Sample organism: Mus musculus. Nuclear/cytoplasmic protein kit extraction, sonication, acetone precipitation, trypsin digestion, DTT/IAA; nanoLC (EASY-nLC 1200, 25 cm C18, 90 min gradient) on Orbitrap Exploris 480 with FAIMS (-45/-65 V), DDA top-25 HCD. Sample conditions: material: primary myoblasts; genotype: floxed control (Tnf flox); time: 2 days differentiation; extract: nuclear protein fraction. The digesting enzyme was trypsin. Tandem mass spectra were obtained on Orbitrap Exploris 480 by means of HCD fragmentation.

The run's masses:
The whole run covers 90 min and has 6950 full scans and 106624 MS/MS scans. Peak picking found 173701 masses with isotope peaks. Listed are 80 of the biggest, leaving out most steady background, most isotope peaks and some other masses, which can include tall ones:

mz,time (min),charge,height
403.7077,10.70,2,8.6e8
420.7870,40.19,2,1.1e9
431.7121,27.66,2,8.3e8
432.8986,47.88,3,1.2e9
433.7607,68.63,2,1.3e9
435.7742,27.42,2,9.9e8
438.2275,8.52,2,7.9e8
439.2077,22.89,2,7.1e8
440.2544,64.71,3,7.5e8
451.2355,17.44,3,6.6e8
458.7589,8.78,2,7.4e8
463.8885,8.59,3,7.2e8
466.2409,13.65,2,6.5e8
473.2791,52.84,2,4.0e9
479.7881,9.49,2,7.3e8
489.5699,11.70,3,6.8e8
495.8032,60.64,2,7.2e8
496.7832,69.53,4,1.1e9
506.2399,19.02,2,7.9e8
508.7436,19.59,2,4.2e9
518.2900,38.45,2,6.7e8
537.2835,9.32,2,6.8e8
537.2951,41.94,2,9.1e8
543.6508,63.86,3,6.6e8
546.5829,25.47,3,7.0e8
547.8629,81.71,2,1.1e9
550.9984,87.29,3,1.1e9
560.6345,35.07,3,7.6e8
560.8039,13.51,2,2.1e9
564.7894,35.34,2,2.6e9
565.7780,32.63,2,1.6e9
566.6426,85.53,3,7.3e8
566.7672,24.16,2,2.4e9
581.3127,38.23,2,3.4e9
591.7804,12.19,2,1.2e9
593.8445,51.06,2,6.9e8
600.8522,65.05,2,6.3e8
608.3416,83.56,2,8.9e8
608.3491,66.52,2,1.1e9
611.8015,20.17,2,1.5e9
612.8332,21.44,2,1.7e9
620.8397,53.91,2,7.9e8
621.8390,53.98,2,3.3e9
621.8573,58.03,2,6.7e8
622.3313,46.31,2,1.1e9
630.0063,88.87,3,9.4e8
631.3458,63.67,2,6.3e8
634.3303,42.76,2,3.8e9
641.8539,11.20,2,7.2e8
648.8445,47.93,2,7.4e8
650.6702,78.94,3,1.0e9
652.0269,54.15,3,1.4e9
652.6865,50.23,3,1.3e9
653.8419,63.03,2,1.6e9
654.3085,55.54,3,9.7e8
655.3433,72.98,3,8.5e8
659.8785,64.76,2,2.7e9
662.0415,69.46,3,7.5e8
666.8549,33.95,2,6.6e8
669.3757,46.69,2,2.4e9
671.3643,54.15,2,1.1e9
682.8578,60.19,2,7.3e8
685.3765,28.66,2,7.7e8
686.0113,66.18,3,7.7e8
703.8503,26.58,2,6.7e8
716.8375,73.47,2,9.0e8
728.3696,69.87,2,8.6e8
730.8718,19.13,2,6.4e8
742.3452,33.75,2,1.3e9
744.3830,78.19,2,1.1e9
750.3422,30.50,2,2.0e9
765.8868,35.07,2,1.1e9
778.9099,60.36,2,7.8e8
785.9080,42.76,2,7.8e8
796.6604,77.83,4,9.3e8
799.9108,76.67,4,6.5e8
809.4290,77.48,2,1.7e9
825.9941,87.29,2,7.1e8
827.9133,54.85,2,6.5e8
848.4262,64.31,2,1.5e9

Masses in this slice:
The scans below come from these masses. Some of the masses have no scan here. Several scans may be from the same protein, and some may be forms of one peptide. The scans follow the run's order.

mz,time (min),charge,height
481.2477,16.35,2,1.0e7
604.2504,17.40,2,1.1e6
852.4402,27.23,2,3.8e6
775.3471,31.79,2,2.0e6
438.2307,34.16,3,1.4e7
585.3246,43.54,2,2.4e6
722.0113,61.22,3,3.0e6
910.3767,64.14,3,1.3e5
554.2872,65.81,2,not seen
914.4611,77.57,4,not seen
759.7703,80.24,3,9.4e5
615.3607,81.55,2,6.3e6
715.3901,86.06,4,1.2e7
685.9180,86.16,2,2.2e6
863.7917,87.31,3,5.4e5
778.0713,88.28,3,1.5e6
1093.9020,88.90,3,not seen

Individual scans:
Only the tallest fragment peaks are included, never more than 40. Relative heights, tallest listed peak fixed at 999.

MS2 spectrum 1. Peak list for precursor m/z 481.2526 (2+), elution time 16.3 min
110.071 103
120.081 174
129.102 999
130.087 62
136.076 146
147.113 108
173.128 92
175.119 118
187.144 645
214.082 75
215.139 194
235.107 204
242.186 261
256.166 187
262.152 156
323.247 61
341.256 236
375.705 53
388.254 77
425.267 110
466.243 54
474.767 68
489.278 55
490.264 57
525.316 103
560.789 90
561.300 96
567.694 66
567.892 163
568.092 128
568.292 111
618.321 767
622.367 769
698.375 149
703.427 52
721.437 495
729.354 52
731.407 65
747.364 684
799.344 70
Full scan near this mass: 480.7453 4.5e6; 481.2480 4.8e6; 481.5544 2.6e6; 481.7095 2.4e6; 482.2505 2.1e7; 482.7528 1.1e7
Suggested sequence: TLEENLSR
Conf.: 0.99
Protein: Laminin subunit alpha-1 (Lama1, P19137)
Labelled peaks: 618.32: y5, 747.36: y6, 187.14: a2, 215.14: b2, 262.15: y2, 175.12: y1, 489.28: y4, 729.35: y6-H2O
Probable second peptide in the scan: LKVPHLQK (2+), giving 147.11: y1, 242.19: b2, 341.26: b3, 388.25: y3, 525.32: y4, 622.37: y5, 721.44: y6

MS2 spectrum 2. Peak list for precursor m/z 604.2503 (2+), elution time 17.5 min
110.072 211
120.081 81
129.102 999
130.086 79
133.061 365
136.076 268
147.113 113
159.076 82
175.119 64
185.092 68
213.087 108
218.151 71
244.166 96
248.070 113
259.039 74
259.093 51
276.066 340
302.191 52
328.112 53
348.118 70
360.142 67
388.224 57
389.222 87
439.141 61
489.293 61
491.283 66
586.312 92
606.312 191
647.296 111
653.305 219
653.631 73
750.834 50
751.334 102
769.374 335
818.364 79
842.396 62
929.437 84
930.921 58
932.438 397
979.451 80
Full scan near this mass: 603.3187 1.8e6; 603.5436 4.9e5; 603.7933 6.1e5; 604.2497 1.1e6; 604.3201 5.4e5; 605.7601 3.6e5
Suggested sequence: DC(+57.02)YYDSSVAK
Conf.: 0.99
Protein: Laminin subunit alpha-1 (Lama1, P19137)
Labelled peaks: 129.10: y1-H2O, 932.44: y8, 276.07: b2, 769.37: y7, 136.08: imm. Y, 606.31: y6, 248.07: a2, 147.11: y1, 130.09: y1-NH3, 218.15: y2, 491.28: y5

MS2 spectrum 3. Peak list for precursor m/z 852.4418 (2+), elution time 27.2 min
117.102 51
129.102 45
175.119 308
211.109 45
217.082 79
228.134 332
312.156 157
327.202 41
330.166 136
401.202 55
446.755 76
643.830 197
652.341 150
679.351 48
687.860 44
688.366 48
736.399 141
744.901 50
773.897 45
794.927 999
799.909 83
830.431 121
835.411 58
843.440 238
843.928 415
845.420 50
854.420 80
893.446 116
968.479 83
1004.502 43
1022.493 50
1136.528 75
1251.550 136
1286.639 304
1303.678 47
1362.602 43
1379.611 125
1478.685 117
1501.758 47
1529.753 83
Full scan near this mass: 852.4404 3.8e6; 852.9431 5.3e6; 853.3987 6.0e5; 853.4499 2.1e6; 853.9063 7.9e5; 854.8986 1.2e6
Suggested sequence: DTLAPGQERPYSTIR
Conf.: 0.99
Protein: Proline-, glutamic acid- and leucine-rich protein 1 (Pelp1, Q9DBD5)
Labelled peaks: 794.93: y14^2+, 843.93: p-NH3^2+, 175.12: y1, 1286.64: y11-NH3, 843.44: p-H2O^2+, 643.83: y11-NH3^2+, 312.16: b3-H2O, 652.34: y11^2+, 736.40: y6, 330.17: b3, 1529.75: b14, 968.48: b9, 217.08: b2, 446.76: y7^2+, 401.20: b4, 688.37: y12^2+ 13C, 679.35: y12-NH3^2+, 1303.68: y11, 1501.76: a14, 687.86: y12^2+

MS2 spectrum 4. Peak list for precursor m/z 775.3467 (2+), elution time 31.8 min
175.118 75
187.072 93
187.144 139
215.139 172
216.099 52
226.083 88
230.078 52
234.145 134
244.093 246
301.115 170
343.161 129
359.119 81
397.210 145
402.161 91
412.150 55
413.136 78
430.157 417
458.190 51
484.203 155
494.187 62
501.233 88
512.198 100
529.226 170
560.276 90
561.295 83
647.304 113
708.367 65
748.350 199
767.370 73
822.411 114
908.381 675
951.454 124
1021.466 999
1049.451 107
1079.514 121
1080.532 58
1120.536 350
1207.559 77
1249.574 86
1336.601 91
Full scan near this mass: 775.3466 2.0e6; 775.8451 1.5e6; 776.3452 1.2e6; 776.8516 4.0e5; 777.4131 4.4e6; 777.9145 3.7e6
Suggested sequence: ADNEVIC(+57.02)TSYYSK
Conf.: 0.99
Protein: Laminin subunit alpha-1 (Lama1, P19137)
Labelled peaks: 1021.47: y8, 908.38: y7, 430.16: b4, 1120.54: y9, 244.09: internal NE, 748.35: y6, 301.12: b3, 529.23: b5, 397.21: y3, 234.15: y2, 343.16: internal NEV, 647.30: y5, 512.20: b5-NH3, 187.07: b2, 402.16: a4, 560.28: y4, 226.08: internal NE-H2O, 501.23: a5, 1249.57: y10, 359.12: internal DNE, 412.15: b4-H2O, 230.08: internal DN, 216.10: internal NE-CO, 458.19: internal DNEV
Probable second peptide in the scan: TLEQQENFSEVAR (2+), giving 175.12: y1, 215.14: b2, 708.37: y6, 822.41: y7, 951.45: y8, 1079.51: y9

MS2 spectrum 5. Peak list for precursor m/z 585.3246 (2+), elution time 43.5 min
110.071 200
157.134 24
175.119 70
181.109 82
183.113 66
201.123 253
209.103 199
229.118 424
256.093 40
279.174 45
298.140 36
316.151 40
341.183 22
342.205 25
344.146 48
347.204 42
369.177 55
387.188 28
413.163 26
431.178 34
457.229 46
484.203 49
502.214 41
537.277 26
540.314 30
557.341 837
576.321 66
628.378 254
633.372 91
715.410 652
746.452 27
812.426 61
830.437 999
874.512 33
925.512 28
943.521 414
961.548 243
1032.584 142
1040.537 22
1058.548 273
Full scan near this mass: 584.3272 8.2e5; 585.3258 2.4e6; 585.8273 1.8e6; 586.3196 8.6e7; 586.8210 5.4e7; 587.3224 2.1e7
Suggested sequence: HASQLPTLFR
Conf.: 0.99
Protein: Proline-, glutamic acid- and leucine-rich protein 1 (Pelp1, Q9DBD5)
Labelled peaks: 961.55: y8, 110.07: imm. H, 209.10: b2, 1032.58: y9, 633.37: y5, 181.11: a2, 175.12: y1, 576.32: p-H2O^2+, 874.51: y7, 746.45: y6, 537.28: b5
Probable second peptide in the scan: LDIDSAPITAR (2+), giving 229.12: b2, 342.21: b3, 347.20: y3, 457.23: b4, 557.34: y5, 628.38: y6, 715.41: y7, 830.44: y8, 943.52: y9, 1058.55: y10

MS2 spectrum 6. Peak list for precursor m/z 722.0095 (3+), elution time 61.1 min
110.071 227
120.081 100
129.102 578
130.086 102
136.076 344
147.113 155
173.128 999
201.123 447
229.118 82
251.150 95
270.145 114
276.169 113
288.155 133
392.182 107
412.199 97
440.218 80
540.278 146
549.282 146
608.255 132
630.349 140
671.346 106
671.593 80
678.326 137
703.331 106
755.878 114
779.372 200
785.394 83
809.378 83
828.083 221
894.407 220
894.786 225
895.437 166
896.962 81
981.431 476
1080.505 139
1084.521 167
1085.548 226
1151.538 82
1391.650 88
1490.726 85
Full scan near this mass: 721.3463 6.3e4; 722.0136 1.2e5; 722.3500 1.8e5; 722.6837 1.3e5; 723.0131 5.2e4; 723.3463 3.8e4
Suggested sequence: FKPWQYYAVSDTEC(+57.02)LTR
Conf.: 0.99
Protein: Laminin subunit alpha-1 (Lama1, P19137)
Labelled peaks: 981.43: y8, 136.08: imm. Y, 894.41: y7, 779.37: y6, 1084.52: b8, 549.28: y4, 1080.51: y9, 678.33: y5, 276.17: b2, 120.08: imm. F, 412.20: internal PWQ, 1151.54: y10

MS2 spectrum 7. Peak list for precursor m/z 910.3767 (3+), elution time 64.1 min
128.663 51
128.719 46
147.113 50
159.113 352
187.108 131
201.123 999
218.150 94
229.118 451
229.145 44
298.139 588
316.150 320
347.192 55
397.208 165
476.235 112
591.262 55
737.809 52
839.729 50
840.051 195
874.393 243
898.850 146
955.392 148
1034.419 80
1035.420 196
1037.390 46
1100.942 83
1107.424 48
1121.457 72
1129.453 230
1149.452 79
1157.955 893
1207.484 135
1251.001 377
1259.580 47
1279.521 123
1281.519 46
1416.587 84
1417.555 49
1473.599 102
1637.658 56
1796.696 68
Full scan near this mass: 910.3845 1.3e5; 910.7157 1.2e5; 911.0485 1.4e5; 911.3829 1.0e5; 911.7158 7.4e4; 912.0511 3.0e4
Suggested sequence: DISVGGMC(+57.02)IC(+57.02)YGHASSC(+57.02)PWDEEAK
Conf.: 0.99
Protein: Laminin subunit alpha-1 (Lama1, P19137)
Labelled peaks: 201.12: a2, 1157.96: y20^2+, 298.14: b3-H2O, 229.12: b2, 1251.00: y22^2+, 159.11: internal SV-CO, 316.15: b3, 874.39: y7, 1129.45: y19^2+, 1035.42: y17^2+, 397.21: b4-H2O, 955.39: y16^2+, 898.85: y15^2+, 1207.48: y21^2+, 187.11: internal SV, 1279.52: y11, 476.24: y4, 1473.60: y13, 218.15: y2, 1416.59: y12, 1100.94: y18^2+, 1034.42: y8, 1149.45: y20-NH3^2+, 1121.46: y9, 1796.70: y15, 347.19: y3, 591.26: y5, 147.11: y1

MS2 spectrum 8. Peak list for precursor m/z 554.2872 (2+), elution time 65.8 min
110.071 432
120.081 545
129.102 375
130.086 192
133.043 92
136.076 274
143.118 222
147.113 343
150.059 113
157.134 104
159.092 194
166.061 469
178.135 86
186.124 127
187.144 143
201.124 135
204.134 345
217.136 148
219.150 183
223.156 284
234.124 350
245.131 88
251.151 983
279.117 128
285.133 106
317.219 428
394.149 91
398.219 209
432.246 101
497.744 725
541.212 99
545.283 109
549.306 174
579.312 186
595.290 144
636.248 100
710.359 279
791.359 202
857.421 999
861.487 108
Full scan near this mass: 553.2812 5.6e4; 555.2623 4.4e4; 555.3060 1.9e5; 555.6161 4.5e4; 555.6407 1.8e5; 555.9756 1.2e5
Suggested sequence: LHFMFDLGK
Conf.: 0.99
Protein: Laminin subunit alpha-1 (Lama1, P19137)
Labelled peaks: 857.42: y7, 251.15: b2, 497.74: y8^2+, 120.08: imm. F, 110.07: imm. H, 317.22: y3, 129.10: y1-H2O, 204.13: y2, 147.11: y1, 223.16: a2, 710.36: y6, 398.22: b3, 791.36: b6, 130.09: y1-NH3, 579.31: y5, 279.12: internal FM, 186.12: y2-H2O, 545.28: p-H2O^2+, 285.13: internal HF, 432.25: y4, 541.21: internal FMFD

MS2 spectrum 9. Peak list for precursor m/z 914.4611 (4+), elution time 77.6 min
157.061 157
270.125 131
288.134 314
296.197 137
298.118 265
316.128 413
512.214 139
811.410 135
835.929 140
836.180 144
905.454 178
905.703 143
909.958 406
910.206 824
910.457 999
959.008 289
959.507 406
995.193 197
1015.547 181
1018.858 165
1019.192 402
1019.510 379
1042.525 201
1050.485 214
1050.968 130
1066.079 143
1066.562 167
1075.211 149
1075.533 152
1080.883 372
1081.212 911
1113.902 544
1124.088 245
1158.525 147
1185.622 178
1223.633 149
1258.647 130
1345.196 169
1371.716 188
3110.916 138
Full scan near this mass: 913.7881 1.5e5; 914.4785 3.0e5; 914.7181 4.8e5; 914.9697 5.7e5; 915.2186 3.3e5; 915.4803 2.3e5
Suggested sequence: EWVDAAGTHTAAAQDTLTQLEHHRDELLLWAR
Conf.: 0.90
Protein: Laminin subunit alpha-1 (Lama1, P19137)
Labelled peaks: 910.46: p-NH3^4+ 13C, 1081.21: y29^3+ 13C, 910.21: p-NH3^4+, 1113.90: y30^3+, 316.13: b2, 909.96: p-H2O^4+, 959.51: y15^2+ 13C, 1019.19: y27^3+ 13C, 1080.88: y29^3+, 288.13: a2, 959.01: y15^2+, 298.12: b2-H2O, 1050.49: b10-H2O, 1042.53: y28^3+, 995.19: y26^3+, 1015.55: y8, 1018.86: y27^3+, 1075.21: b29^3+, 1066.08: y17^2+, 835.93: y13-NH3^2+, 512.21: b4-H2O, 1258.65: y21^2+

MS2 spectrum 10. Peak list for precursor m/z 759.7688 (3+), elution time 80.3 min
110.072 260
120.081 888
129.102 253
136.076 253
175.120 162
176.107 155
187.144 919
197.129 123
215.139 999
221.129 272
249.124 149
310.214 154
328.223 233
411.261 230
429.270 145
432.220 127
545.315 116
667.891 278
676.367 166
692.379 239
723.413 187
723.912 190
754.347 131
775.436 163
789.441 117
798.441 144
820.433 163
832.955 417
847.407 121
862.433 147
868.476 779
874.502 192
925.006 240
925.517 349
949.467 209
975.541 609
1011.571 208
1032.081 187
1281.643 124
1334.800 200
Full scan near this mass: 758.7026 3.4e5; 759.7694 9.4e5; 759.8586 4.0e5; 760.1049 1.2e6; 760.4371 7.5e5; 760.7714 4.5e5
Suggested sequence: TLITLASDQPLLHVVSQSNLK
Conf.: 0.99
Protein: Laminin subunit alpha-1 (Lama1, P19137)
Labelled peaks: 215.14: b2, 187.14: a2, 868.48: y16^2+, 975.54: y18^2+, 832.96: y15^2+, 925.52: b9-H2O, 667.89: y12^2+, 110.07: imm. H, 129.10: y1-H2O, 925.01: y17^2+, 328.22: b3, 411.26: b4-H2O, 1011.57: y9, 1334.80: y12, 874.50: y8, 723.91: y13-NH3^2+ 13C, 723.41: y13-NH3^2+, 1032.08: y19^2+, 676.37: y6, 775.44: y7, 310.21: b3-H2O, 429.27: b4, 197.13: b2-H2O, 789.44: y14^2+

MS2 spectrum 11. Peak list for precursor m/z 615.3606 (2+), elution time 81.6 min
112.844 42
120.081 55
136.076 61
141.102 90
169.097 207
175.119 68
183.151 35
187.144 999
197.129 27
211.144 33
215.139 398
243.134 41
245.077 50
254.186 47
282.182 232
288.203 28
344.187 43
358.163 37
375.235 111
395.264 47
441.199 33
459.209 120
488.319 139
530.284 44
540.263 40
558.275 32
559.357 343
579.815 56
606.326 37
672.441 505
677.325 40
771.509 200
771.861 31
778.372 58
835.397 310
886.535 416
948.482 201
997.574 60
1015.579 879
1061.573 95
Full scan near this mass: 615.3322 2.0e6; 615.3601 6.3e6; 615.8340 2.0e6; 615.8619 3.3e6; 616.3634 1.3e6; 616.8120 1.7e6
Suggested sequence: TLEDVLALSLR
Conf.: 0.99
Protein: Laminin subunit alpha-1 (Lama1, P19137)
Labelled peaks: 187.14: a2, 1015.58: y9, 672.44: y6, 886.54: y8, 215.14: b2, 559.36: y5, 771.51: y7, 488.32: y4, 459.21: b4, 375.24: y3, 175.12: y1, 997.57: y9-H2O, 245.08: internal ED, 530.28: a5, 243.13: internal LE, 540.26: b5-H2O, 358.16: internal LED, 441.20: b4-H2O, 558.28: b5, 288.20: y2, 197.13: b2-H2O

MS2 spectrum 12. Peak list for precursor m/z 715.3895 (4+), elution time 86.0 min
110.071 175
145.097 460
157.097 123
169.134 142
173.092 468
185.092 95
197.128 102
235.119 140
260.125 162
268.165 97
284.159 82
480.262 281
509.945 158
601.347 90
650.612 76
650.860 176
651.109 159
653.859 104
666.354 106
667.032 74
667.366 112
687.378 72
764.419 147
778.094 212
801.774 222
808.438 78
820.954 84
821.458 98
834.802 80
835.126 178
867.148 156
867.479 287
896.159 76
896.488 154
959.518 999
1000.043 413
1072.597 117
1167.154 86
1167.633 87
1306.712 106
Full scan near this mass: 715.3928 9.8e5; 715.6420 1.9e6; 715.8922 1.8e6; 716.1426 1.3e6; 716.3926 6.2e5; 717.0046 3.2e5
Suggested sequence: TASPVAPVHPPIQWAPHLPGLMC(+57.02)LLR
Conf.: 0.90
Protein: Proline-, glutamic acid- and leucine-rich protein 1 (Pelp1, Q9DBD5)
Labelled peaks: 959.52: y8, 173.09: b2, 145.10: a2, 1000.04: y17^2+, 867.48: y23^3+ 13C, 480.26: y8^2+, 801.77: y21^3+, 778.09: y20^3+, 650.86: y23^4+ 13C, 110.07: imm. H, 260.13: b3, 651.11: y23^4+ 13C2, 867.15: y23^3+, 896.49: y24^3+ 13C, 169.13: internal PV-CO, 235.12: internal HP, 157.10: internal SP-CO, 1072.60: y9, 667.37: y17^3+ 13C, 666.35: b19^3+, 1306.71: y11, 653.86: y11^2+, 197.13: internal PV, 268.17: internal PVA, 185.09: internal SP, 601.35: internal PVAPVH, 284.16: internal SPV, 834.80: y22^3+, 650.61: y23^4+, 896.16: y24^3+, 667.03: y17^3+

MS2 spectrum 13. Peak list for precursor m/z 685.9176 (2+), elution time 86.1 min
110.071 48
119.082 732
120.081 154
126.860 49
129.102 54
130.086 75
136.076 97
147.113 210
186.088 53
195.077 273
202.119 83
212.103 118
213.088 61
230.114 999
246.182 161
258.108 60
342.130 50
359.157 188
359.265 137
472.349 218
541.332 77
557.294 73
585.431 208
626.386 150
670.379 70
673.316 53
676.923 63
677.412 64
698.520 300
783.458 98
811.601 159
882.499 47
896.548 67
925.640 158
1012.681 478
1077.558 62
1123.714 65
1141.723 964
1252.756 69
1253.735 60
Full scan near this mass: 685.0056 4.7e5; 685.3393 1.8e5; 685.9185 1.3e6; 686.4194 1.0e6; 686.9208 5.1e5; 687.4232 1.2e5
Suggested sequence: TQESNLLLLLVK
Conf.: 0.99
Protein: Laminin subunit alpha-1 (Lama1, P19137)
Labelled peaks: 230.11: b2, 1141.72: y10, 1012.68: y9, 698.52: y6, 472.35: y4, 147.11: y1, 585.43: y5, 359.16: b3, 246.18: y2, 811.60: y7, 925.64: y8, 626.39: y11-H2O^2+, 359.27: y3, 212.10: b2-H2O, 202.12: a2, 130.09: y1-NH3, 1252.76: y11-NH3, 1123.71: y10-H2O, 677.41: p-NH3^2+, 213.09: b2-NH3, 258.11: internal QE, 129.10: y1-H2O, 673.32: b6, 342.13: b3-NH3

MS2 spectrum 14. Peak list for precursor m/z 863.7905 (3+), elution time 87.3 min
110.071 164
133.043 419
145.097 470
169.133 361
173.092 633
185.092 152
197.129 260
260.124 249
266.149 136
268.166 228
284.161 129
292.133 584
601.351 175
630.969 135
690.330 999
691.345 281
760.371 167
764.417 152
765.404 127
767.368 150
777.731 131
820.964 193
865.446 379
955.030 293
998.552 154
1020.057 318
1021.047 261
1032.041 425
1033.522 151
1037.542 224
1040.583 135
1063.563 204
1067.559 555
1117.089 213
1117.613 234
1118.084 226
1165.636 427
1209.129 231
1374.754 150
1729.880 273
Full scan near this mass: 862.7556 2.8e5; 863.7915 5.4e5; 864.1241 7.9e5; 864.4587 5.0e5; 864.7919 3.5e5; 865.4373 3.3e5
Compared with scan 12, the neutral mass is about 269.18 Da lighter. Recurring here: that scan's b2 and b3. Shifted by that mass, divided by the ion's charge: that scan's y8 to 690.33 (y6 here), y11 to 1037.54 (y9 here), y17^2+ to 865.45 (y15^2+ here).
Suggested sequence: TASPVAPVHPPIQWAPHLPGLMC(+57.02)L
Conf.: 0.90
Protein: Proline-, glutamic acid- and leucine-rich protein 1 (Pelp1, Q9DBD5)
Labelled peaks: 690.33: y6, 173.09: b2, 292.13: y2, 1067.56: y19^2+, 145.10: a2, 1165.64: y21^2+, 1032.04: y18^2+, 133.04: imm. C(cam), 865.45: y15^2+, 169.13: internal PV-CO, 1729.88: y15, 197.13: internal PV, 260.12: b3, 1209.13: y22^2+, 268.17: internal PVA, 1037.54: y9, 1117.09: y20^2+, 110.07: imm. H, 185.09: internal SP, 266.15: internal SPV-H2O, 284.16: internal SPV

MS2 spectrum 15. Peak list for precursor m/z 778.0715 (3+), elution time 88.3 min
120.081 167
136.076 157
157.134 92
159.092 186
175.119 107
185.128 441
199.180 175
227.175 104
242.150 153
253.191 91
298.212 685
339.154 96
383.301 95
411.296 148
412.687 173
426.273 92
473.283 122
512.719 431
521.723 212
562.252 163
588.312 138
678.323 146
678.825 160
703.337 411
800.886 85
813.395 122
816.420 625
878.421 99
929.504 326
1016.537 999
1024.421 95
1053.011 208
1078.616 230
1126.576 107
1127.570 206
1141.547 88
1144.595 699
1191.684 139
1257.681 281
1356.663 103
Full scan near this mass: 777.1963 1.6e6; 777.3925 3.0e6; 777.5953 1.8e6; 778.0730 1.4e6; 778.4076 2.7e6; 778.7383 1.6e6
Suggested sequence: HVTHSDFMSVLSNIDYILIK
Conf.: 0.90
Protein: Laminin subunit alpha-1 (Lama1, P19137)
Labelled peaks: 512.72: b9-H2O^2+, 1078.62: y9, 521.72: b9^2+, 412.69: b7^2+, 120.08: imm. F, 562.25: b10-H2O^2+, 136.08: imm. Y, 1191.68: y10, 339.15: b6^2+, 1024.42: b9-H2O
Probable second peptide in the scan: IALLQSLLDDANLR (2+), giving 175.12: y1, 185.13: b2, 298.21: b3, 411.30: b4, 473.28: y4, 588.31: y5, 703.34: y6, 816.42: y7, 929.50: y8, 1016.54: y9, 1144.60: y10, 1257.68: y11

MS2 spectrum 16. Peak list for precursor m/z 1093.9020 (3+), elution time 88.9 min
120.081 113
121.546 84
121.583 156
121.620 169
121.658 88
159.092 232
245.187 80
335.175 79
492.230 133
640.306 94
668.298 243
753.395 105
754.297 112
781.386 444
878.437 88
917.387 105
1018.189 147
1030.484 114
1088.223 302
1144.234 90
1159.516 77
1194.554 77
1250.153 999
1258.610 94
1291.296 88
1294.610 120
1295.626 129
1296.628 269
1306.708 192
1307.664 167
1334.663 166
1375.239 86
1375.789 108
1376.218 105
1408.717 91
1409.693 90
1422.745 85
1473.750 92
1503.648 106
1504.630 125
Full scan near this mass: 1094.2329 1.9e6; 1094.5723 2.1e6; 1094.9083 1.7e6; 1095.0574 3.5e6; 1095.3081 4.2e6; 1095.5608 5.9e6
Suggested sequence: DISTNHLPGLLTSLLGLRPEC(+57.02)EQSALEGMK
Conf.: 0.60
Protein: Proline-, glutamic acid- and leucine-rich protein 1 (Pelp1, Q9DBD5), if the peptide is right
Labelled peaks: 1250.15: y23^2+, 781.39: b7, 1088.22: p-NH3^3+, 668.30: b6, 1306.71: y24^2+, 1307.66: b24-H2O^2+, 753.40: a7, 640.31: a6, 1473.75: y27-H2O^2+, 1408.72: b26^2+, 878.44: b8, 1375.24: y25^2+, 335.18: y3

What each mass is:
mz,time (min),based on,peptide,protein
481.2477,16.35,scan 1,TLEENLSR,Lama1
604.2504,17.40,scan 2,DC(+57.02)YYDSSVAK,Lama1
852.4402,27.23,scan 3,DTLAPGQERPYSTIR,Pelp1
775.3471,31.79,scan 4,ADNEVIC(+57.02)TSYYSK,Lama1
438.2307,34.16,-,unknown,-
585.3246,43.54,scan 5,HASQLPTLFR,Pelp1
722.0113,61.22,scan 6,FKPWQYYAVSDTEC(+57.02)LTR,Lama1
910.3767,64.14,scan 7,DISVGGMC(+57.02)IC(+57.02)YGHASSC(+57.02)PWDEEAK,Lama1
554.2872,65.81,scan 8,LHFMFDLGK,Lama1
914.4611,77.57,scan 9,EWVDAAGTHTAAAQDTLTQLEHHRDELLLWAR,Lama1
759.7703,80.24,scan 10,TLITLASDQPLLHVVSQSNLK,Lama1
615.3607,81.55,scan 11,TLEDVLALSLR,Lama1
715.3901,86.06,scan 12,TASPVAPVHPPIQWAPHLPGLMC(+57.02)LLR,Pelp1
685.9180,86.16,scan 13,TQESNLLLLLVK,Lama1
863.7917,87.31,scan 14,TASPVAPVHPPIQWAPHLPGLMC(+57.02)L,Pelp1
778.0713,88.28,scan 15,HVTHSDFMSVLSNIDYILIK,Lama1
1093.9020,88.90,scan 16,DISTNHLPGLLTSLLGLRPEC(+57.02)EQSALEGMK (uncertain),"Pelp1, if the peptide is right"

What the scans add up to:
- Scans 1, 2, 4, 6, 7, 8, 9, 10, 11, 13 and 15: 11 peptides of Laminin subunit alpha-1 (Lama1, P19137). These scans cover residues 153-169, 183-195, 270-293, 342-351, 1175-1195, 1311-1330, 1782-1793, 1822-1853, 2032-2042, 2097-2104 and 2781-2789 of its 3083 residues.
- Scans 3, 5, 12 and 14: 4 peptides of Proline-, glutamic acid- and leucine-rich protein 1 (Pelp1, Q9DBD5). These scans cover residues 49-74, 161-170 and 415-429 of its 1123 residues. Scan 16 may belong here too.